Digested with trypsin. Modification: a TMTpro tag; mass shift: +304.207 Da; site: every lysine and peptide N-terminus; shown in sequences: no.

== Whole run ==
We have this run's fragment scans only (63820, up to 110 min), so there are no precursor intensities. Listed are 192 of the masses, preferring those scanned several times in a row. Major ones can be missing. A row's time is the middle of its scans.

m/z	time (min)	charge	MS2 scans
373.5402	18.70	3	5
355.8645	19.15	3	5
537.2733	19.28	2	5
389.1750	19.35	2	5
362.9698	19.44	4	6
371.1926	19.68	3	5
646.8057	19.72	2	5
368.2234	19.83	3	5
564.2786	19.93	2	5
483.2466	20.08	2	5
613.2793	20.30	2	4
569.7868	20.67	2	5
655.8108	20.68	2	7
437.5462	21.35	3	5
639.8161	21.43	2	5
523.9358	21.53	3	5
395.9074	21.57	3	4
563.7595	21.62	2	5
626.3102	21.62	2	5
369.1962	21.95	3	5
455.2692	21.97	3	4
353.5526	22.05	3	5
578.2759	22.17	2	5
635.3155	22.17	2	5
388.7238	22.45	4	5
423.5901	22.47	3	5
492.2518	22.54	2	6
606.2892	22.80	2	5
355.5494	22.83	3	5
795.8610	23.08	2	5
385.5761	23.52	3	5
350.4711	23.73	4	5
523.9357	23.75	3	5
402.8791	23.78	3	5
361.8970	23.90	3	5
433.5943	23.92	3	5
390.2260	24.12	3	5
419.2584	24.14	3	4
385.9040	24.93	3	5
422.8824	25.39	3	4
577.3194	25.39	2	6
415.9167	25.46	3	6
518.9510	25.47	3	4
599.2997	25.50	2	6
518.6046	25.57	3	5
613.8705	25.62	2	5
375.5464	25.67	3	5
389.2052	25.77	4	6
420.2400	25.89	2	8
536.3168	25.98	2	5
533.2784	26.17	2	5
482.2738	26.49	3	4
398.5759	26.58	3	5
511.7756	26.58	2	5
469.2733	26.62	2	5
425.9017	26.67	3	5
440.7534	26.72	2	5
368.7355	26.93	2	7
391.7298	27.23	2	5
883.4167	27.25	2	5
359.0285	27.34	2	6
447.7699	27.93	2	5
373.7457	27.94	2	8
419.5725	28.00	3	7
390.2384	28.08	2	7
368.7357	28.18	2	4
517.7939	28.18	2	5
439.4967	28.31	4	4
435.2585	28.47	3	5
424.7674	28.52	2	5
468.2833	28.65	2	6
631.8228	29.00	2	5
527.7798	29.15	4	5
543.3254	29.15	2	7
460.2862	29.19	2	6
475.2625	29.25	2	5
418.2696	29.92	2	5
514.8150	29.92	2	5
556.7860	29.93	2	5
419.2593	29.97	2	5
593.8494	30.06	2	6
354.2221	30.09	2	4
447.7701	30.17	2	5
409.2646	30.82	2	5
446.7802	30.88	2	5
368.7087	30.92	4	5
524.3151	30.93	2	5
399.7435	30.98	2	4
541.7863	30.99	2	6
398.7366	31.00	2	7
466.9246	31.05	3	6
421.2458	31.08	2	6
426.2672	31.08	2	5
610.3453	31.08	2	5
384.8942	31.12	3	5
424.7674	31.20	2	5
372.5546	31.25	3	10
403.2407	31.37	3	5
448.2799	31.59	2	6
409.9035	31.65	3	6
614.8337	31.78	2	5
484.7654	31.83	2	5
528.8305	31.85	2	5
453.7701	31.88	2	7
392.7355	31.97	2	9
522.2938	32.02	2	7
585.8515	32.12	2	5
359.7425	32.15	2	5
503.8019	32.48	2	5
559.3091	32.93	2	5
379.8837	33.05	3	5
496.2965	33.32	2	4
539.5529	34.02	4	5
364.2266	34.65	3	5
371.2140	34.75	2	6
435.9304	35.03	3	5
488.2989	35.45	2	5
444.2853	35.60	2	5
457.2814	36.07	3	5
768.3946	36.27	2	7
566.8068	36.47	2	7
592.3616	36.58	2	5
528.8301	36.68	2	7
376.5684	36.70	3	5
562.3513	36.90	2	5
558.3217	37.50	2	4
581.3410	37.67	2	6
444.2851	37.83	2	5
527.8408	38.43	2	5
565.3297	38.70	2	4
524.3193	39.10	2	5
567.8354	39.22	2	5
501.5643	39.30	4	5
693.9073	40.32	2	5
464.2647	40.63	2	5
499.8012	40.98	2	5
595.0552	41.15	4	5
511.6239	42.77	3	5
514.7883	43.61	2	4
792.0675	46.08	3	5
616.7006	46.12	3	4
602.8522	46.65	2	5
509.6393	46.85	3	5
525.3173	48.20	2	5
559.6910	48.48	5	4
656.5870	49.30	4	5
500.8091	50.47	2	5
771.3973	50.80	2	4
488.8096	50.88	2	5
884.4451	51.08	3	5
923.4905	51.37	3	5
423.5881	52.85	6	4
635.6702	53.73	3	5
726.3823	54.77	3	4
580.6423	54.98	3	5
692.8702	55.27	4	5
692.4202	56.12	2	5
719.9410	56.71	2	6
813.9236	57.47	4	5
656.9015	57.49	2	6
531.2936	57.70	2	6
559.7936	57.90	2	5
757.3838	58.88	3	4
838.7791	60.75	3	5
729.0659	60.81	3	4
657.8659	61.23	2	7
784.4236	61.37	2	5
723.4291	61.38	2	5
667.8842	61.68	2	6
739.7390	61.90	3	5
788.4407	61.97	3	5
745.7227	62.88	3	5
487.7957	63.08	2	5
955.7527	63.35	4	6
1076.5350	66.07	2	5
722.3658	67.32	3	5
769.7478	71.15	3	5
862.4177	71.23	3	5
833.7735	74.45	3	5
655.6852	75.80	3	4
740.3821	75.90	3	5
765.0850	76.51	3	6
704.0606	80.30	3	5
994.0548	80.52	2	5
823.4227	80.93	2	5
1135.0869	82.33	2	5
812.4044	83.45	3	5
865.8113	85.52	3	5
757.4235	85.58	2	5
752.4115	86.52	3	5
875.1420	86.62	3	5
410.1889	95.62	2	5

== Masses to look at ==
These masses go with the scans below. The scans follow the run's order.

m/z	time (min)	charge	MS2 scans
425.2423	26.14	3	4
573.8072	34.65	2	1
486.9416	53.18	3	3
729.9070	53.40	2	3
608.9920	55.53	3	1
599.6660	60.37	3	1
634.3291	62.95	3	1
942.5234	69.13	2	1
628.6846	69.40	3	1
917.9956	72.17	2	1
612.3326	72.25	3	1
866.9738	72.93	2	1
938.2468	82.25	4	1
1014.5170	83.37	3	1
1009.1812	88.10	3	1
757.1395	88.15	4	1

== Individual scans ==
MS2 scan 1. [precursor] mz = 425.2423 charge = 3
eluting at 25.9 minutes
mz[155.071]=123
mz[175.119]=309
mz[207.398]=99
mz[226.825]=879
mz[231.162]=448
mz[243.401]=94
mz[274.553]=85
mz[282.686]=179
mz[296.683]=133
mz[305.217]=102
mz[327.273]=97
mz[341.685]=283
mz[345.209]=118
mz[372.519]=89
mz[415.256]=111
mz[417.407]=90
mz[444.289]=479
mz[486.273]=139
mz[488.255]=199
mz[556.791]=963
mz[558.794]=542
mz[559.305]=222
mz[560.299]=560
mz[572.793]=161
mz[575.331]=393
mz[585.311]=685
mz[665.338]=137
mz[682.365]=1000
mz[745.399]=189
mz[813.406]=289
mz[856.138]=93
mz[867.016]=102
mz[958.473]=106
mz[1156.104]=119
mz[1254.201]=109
Possible identities:
1) RMPPANQR - 99%
Peak assignments:
175.119	y1
231.162	b1^2+
296.683	b2^2+
305.217	whole tag
341.685	y6^2+
345.209	b3^2+
486.273	b6^2+
488.255	y4
575.331	b2-NH3
585.311	y5
665.338	y6-NH3
682.365	y6
813.406	y7

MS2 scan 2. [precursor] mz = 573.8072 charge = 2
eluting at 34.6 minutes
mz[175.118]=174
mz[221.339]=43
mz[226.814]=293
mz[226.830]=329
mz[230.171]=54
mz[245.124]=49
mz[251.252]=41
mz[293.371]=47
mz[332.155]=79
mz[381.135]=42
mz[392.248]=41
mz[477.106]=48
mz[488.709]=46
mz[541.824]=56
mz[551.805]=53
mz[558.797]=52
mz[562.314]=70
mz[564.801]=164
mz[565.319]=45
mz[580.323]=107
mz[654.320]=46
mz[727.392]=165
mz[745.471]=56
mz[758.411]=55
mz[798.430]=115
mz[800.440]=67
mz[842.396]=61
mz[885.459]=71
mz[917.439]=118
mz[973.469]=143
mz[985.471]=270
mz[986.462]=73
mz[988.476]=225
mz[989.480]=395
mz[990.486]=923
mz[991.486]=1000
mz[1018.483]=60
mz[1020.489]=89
Possible identities:
1) STSFASSR - 99%
Peak assignments:
175.118	y1
245.124	y2-NH3
332.155	y3-NH3
392.248	b1
562.314	b3-H2O
564.801	p-H2O^2+
580.323	b3
654.320	y6
727.392	b4
798.430	b5
885.459	b6

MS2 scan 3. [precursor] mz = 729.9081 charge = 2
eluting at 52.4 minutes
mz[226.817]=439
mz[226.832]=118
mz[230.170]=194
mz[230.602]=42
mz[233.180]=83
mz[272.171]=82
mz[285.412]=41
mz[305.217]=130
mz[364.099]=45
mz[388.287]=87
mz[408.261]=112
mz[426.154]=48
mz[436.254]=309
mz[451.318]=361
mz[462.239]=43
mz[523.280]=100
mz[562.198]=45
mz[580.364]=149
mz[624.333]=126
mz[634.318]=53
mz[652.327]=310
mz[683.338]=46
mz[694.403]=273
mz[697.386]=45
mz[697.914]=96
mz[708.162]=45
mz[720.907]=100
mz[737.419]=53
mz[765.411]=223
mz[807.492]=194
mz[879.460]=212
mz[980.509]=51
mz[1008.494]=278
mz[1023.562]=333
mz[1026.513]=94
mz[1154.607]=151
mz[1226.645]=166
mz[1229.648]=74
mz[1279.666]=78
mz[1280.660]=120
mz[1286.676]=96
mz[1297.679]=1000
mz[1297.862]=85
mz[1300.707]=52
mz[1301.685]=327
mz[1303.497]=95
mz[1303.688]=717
Possible identities:
1) MSELNEK - 99%
Peak assignments:
408.261	a1
436.254	b1
451.318	y1
523.280	b2
580.364	y2
624.333	a3
634.318	b3-H2O
652.327	b3
694.403	y3
720.907	p-H2O^2+
737.419	a4
765.411	b4
807.492	y4
879.460	b5
1008.494	b6
1023.562	y6

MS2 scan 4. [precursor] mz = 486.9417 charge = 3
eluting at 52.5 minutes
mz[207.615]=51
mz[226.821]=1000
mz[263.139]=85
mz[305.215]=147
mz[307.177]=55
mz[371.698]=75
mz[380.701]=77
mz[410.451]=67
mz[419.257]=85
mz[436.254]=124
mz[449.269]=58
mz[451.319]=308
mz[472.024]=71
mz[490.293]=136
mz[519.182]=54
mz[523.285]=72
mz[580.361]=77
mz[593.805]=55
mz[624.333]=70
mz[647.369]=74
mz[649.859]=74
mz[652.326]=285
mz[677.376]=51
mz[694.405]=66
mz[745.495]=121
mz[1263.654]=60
The same neutral mass as scan 3, at another charge and at about the same time. Recurring here: scan 3's b1, b2, b3, y1, y2 and y3.
Possible identities:
1) MSELNEK - 99%
Peak assignments:
305.215	whole tag
436.254	b1
451.319	y1
523.285	b2
580.361	y2
624.333	a3
652.326	b3
677.376	y3-NH3
694.405	y3

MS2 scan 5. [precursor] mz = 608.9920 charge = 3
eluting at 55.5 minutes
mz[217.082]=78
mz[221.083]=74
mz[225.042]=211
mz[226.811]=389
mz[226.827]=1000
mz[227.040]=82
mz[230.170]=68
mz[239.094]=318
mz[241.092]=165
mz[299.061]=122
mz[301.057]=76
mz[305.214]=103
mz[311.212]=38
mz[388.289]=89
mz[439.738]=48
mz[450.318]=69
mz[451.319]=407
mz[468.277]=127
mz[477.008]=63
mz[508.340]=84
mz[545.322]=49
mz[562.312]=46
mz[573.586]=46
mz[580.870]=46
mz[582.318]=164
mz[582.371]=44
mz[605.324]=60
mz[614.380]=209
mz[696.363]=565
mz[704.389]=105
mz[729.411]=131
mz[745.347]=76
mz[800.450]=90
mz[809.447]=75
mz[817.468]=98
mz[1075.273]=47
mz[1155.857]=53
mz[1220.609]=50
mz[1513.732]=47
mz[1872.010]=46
Possible identities:
1) YNNLSEADYK - 99%
Peak assignments:
305.214	whole tag
451.319	y1
468.277	b1
582.318	b2
614.380	y2
696.363	b3
729.411	y3
800.450	y4
809.447	b4

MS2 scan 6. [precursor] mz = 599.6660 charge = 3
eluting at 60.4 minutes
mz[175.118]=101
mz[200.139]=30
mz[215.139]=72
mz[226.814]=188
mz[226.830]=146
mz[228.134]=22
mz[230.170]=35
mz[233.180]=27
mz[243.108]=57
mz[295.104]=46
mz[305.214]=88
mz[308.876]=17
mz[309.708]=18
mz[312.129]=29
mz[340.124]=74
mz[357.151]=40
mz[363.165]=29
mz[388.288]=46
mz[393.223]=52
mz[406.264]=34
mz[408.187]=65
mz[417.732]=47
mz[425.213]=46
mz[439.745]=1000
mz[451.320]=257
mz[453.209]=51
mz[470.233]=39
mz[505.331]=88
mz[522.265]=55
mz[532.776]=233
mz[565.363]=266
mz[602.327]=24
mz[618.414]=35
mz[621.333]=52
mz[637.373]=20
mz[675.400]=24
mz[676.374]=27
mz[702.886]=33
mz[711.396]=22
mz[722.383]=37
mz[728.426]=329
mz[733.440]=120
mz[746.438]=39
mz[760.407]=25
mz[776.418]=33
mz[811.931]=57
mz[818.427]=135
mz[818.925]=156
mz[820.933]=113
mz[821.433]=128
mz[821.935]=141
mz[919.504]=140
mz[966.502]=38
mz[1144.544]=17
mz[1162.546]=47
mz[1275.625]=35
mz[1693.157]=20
Possible identities:
1) TVLDADTRVEFAR - 99%
Peak assignments:
175.118	y1
305.214	whole tag
393.223	y3
406.264	b1
439.745	y7^2+
505.331	b2
522.265	y4
532.776	y9^2+
618.414	b3
621.333	y5
702.886	b10^2+
733.440	b4
760.407	y6-NH3
776.418	b11^2+
811.931	b12^2+
919.504	b6
1162.546	y10-NH3
1275.625	y11-NH3

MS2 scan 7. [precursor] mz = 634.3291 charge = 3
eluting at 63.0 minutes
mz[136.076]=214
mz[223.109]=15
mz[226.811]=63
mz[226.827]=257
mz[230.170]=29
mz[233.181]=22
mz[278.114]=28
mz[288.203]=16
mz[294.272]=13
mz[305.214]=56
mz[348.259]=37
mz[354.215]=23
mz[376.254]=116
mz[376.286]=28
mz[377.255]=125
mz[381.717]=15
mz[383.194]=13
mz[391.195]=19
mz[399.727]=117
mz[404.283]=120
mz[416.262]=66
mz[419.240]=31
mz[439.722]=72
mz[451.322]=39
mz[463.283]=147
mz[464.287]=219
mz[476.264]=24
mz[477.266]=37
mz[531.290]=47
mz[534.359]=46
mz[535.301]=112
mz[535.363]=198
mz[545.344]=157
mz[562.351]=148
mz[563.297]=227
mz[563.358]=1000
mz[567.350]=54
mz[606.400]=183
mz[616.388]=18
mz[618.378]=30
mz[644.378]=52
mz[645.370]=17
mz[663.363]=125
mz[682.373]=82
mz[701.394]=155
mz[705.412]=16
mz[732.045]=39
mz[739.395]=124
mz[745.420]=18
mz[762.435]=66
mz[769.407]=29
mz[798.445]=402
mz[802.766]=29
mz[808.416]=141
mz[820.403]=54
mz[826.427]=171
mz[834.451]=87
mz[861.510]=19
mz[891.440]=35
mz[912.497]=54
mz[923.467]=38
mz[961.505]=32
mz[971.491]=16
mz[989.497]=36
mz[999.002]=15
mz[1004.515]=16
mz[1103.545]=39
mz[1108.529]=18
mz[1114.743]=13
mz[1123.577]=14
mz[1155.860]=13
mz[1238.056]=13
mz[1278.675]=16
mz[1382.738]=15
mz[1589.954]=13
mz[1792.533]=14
Possible identities:
1) VYDGSYNPGLDQIR - 99%
Peak assignments:
136.076	Imm-Y
288.203	y2
305.214	whole tag
376.286	a1
383.194	internal PGLD
399.727	y7^2+
404.283	b1
416.262	y3
531.290	y4
567.350	b2
644.378	y5
682.373	b3
701.394	y6
739.395	b4
798.445	y7
808.416	b5-H2O
826.427	b5
912.497	y8
971.491	b6-H2O
989.497	b6
1103.545	b7

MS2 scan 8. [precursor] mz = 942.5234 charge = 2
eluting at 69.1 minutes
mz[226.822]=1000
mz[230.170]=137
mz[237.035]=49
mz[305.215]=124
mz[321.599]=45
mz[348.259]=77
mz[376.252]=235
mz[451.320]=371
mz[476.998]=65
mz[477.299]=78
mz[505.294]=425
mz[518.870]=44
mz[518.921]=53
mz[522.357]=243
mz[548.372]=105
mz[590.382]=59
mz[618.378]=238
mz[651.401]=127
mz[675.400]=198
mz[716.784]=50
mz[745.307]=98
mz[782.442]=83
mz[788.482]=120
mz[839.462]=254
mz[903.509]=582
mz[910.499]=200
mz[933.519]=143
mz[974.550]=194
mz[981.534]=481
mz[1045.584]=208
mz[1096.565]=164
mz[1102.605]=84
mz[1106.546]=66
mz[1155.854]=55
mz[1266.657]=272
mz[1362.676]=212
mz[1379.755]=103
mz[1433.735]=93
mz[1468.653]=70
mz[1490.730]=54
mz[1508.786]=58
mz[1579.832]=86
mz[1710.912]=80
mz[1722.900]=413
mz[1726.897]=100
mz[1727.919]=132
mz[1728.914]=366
Possible identities:
1) AELGLDAAGMEAK - 99%
Peak assignments:
305.215	whole tag
348.259	a1
376.252	b1
451.320	y1
477.299	a2
505.294	b2
522.357	y2
590.382	a3
618.378	b3
651.401	y3
675.400	b4
782.442	y4
788.482	b5
839.462	y5
903.509	b6
910.499	y6
933.519	p-H2O^2+
974.550	b7
981.534	y7
1045.584	b8
1096.565	y8
1102.605	b9
1266.657	y10
1362.676	b11
1379.755	y11
1433.735	b12
1508.786	y12

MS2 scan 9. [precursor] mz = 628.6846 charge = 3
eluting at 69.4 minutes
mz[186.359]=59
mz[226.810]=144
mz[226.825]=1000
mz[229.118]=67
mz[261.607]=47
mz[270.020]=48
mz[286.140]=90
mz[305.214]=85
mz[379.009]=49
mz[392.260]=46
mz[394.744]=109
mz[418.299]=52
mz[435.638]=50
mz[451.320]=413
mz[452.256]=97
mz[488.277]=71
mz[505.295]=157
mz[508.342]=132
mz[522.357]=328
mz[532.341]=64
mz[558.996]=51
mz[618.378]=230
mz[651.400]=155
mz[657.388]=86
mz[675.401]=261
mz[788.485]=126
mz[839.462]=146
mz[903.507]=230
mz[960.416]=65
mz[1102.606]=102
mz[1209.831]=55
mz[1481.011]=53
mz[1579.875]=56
Same neutral mass as scan 8, in a different charge state and at about the same time. The peaks in common include that scan's b4, b5, b6, b9, y1, y2, y3 and y5.
Possible identities:
1) AELGLDAAGMEAK - 99%
Peak assignments:
229.118	internal LD
286.140	internal GLD
305.214	whole tag
451.320	y1
505.295	b2
522.357	y2
618.378	b3
651.400	y3
657.388	b4-H2O
675.401	b4
788.485	b5
839.462	y5
903.507	b6
1102.606	b9

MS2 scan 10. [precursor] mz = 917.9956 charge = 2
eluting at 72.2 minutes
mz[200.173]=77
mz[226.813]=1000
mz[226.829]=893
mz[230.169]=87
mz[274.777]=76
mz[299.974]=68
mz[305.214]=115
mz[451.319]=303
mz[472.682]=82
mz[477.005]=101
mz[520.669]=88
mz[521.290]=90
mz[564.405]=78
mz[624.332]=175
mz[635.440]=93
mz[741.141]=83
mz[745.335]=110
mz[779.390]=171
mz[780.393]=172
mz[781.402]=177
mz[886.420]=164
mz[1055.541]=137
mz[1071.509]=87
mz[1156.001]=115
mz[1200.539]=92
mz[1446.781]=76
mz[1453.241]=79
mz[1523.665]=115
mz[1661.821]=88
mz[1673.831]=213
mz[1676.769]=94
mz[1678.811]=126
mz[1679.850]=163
Possible identities:
1) GFDFDGQEALK - 99%
Peak assignments:
305.214	whole tag
451.319	y1
564.405	y2
624.332	b3
635.440	y3
886.420	b5
1071.509	b7
1200.539	b8

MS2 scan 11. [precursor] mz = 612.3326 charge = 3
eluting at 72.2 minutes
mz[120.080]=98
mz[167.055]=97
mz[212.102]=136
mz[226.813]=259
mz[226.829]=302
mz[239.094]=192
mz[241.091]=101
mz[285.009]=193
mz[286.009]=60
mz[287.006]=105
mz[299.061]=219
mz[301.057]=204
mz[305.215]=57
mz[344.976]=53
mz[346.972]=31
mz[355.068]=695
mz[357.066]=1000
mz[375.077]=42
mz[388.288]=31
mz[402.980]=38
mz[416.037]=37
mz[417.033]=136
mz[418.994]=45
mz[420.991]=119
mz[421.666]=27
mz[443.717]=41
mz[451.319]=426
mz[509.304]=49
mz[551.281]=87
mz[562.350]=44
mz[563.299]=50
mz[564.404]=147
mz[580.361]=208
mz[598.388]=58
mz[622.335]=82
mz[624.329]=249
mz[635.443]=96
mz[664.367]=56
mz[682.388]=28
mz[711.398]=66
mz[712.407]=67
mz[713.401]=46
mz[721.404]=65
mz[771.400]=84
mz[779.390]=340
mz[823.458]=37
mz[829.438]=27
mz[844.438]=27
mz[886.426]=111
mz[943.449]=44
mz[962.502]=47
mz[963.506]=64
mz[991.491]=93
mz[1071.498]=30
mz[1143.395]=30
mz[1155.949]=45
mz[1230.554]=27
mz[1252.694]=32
The same neutral mass as scan 10, in a different charge state and at about the same time. The peaks in common include scan 10's b3, b5, b7, y1, y2 and y3.
Possible identities:
1) GFDFDGQEALK - 99%
Peak assignments:
120.080	Imm-F
305.215	whole tag
451.319	y1
509.304	b2
564.404	y2
624.329	b3
635.443	y3
771.400	b4
886.426	b5
943.449	b6
1071.498	b7

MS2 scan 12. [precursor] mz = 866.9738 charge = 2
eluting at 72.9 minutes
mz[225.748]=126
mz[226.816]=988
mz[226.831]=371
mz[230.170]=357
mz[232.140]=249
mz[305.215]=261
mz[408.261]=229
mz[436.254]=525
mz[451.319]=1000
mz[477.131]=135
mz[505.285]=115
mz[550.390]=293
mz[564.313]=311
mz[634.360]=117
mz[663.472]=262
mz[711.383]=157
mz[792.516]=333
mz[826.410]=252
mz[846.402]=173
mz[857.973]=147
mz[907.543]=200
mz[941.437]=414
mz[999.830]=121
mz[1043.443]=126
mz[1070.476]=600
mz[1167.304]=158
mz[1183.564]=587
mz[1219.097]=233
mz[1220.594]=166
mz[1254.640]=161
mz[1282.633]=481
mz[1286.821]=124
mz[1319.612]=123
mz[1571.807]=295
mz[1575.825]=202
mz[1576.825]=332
Possible identities:
1) MQFDDELVK - 99%
Peak assignments:
305.215	whole tag
408.261	a1
436.254	b1
451.319	y1
550.390	y2
564.313	b2
663.472	y3
711.383	b3
792.516	y4
826.410	b4
857.973	p-H2O^2+
907.543	y5
941.437	b5
1070.476	b6
1183.564	b7
1254.640	a8
1282.633	b8

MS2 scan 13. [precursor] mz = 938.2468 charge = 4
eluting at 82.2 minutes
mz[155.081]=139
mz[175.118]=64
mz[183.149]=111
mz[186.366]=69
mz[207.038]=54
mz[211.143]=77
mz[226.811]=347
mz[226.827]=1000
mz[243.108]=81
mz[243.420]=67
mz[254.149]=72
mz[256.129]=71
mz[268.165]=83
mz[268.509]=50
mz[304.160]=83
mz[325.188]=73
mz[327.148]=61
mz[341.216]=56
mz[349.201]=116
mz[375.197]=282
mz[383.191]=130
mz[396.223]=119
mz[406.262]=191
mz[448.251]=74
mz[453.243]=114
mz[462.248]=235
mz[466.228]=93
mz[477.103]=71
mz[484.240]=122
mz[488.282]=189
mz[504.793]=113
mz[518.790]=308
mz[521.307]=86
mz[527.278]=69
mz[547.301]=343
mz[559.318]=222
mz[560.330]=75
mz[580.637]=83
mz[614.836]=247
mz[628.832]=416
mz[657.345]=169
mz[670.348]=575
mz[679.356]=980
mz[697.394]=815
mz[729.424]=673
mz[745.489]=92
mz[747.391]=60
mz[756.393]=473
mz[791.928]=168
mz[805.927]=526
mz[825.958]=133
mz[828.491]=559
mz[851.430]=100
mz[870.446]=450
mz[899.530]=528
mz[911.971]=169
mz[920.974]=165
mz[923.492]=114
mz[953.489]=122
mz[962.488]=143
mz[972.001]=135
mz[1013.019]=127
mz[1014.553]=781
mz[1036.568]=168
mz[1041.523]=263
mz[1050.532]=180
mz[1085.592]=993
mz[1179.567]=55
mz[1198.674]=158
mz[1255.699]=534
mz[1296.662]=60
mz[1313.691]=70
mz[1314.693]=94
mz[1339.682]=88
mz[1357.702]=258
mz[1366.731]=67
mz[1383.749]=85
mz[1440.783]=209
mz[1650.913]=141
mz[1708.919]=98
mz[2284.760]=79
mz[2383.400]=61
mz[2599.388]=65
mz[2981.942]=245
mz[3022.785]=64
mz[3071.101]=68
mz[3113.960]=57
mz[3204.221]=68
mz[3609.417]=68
Possible identities:
1) TPGHPEIGYTPGVETTTGPLGQGLAN[Deamidated]AVGLAIAER - 99%
Peak assignments:
155.081	internal PG
175.118	y1
183.149	internal PL-CO
211.143	internal PL
243.108	internal GQG
254.149	internal PGV
256.129	internal TPG
268.165	internal GPL
304.160	y2
325.188	internal GPLG
341.216	internal AVGL
349.201	b4^2+
375.197	y3
383.191	internal PGVE
396.223	internal PLGQ
406.262	b1
453.243	b6-H2O^2+
462.248	b6^2+
484.240	internal PGVET
488.282	y4
518.790	b7^2+
547.301	b8^2+
559.318	y5
560.330	b3
628.832	b9^2+
670.348	b10-H2O^2+
679.356	b10^2+
697.394	b4
729.424	y7
747.391	b12-H2O^2+
756.393	b12^2+
805.927	b13^2+
825.958	y17^2+
828.491	y8
870.446	b14^2+
899.530	y9
911.971	b15-H2O^2+
920.974	b15^2+
923.492	b6
962.488	b16-H2O^2+
1013.019	b17-H2O^2+
1014.553	y10
1036.568	b7
1041.523	b18-H2O^2+
1050.532	b18^2+
1085.592	y11
1198.674	y12
1255.699	y13
1339.682	b10-H2O
1357.702	b10
1366.731	y14-NH3
1383.749	y14
1440.783	y15
1650.913	y17

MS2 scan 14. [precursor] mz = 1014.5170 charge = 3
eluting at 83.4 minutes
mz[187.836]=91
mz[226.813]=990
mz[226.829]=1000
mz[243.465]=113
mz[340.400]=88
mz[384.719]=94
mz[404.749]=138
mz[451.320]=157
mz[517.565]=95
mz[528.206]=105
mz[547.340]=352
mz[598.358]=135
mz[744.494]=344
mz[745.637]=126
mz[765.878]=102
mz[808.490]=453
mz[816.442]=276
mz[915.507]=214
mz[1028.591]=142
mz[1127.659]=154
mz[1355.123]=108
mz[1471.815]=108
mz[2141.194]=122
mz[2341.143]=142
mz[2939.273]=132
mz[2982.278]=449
Possible identities:
1) IEPGDVLVTDM[Oxidation]TDPDWEPIM[Oxidation]K - 90%
Peak assignments:
404.749	y4^2+
451.320	y1
528.206	internal PDWE
547.340	b2
598.358	y2
744.494	y4-CH4SO
808.490	y4
816.442	b5
915.507	b6
1028.591	b7
1127.659	b8
2341.143	y17

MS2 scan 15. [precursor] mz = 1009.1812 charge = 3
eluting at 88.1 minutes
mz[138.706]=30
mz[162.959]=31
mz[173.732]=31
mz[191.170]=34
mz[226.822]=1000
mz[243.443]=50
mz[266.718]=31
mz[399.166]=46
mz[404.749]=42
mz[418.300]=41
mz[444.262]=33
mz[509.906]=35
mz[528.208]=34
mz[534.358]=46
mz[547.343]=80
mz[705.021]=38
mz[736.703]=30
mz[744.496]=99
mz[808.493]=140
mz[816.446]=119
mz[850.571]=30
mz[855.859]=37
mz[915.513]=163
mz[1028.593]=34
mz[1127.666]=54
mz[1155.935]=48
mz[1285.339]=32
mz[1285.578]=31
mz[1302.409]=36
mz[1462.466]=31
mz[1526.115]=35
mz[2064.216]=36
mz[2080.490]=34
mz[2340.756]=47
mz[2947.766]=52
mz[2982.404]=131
Against scan 14, the neutral mass is about 16.01 Da lighter. Recurring here: that scan's b2, b5, b6, b7, b8, y4 and y4^2+.
Possible identities:
1) IEPGDVLVTDMTDPDWEPIM[Oxidation]K - 90%
Peak assignments:
399.166	internal PDW
404.749	y4^2+
418.300	b1
528.208	internal PDWE
534.358	y2-CH4SO
547.343	b2
744.496	y4-CH4SO
808.493	y4
816.446	b5
915.513	b6
1028.593	b7
1127.666	b8

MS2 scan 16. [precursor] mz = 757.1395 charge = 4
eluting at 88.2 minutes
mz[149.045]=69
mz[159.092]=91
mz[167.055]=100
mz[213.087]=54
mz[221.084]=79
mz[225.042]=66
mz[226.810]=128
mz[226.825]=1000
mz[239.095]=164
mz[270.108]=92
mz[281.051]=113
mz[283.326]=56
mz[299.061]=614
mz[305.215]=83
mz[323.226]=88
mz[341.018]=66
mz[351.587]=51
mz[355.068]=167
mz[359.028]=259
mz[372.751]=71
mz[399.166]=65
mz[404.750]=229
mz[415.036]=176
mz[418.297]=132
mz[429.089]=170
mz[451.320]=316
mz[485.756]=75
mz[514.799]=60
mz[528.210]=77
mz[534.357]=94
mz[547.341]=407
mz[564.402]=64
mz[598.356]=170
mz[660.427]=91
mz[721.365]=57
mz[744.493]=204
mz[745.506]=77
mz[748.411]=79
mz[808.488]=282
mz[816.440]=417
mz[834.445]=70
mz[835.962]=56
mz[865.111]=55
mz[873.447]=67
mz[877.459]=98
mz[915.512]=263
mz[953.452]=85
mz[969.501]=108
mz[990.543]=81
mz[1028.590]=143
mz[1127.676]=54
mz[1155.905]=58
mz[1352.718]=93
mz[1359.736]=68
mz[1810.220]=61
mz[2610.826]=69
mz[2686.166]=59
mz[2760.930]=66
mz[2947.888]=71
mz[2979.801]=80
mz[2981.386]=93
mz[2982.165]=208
The same neutral mass as scan 15, at another charge and at about the same time. Shared peaks include that scan's b1, b2, b5, b6, b7, b8, y4 and y4^2+.
Possible identities:
1) IEPGDVLVTDMTDPDWEPIM[Oxidation]K - 90%
Peak assignments:
159.092	Imm-W
270.108	internal PGD
305.215	whole tag
372.751	y4-CH4SO^2+
399.166	internal PDW
404.750	y4^2+
418.297	b1
451.320	y1
528.210	internal PDWE
534.357	y2-CH4SO
547.341	b2
598.356	y2
744.493	y4-CH4SO
808.488	y4
816.440	b5
915.512	b6
1028.590	b7
1127.676	b8

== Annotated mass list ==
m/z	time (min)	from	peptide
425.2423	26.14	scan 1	RMPPANQR
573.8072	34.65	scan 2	STSFASSR
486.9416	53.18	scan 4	MSELNEK
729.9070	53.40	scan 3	MSELNEK
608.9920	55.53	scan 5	YNNLSEADYK
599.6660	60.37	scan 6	TVLDADTRVEFAR
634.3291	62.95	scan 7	VYDGSYNPGLDQIR
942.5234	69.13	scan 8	AELGLDAAGMEAK
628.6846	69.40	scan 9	AELGLDAAGMEAK
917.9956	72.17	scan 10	GFDFDGQEALK
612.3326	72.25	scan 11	GFDFDGQEALK
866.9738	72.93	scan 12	MQFDDELVK
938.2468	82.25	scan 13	TPGHPEIGYTPGVETTTGPLGQGLAN[Deamidated]AVGLAIAER
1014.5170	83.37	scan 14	IEPGDVLVTDM[Oxidation]TDPDWEPIM[Oxidation]K
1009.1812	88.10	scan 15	IEPGDVLVTDMTDPDWEPIM[Oxidation]K
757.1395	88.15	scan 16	IEPGDVLVTDMTDPDWEPIM[Oxidation]K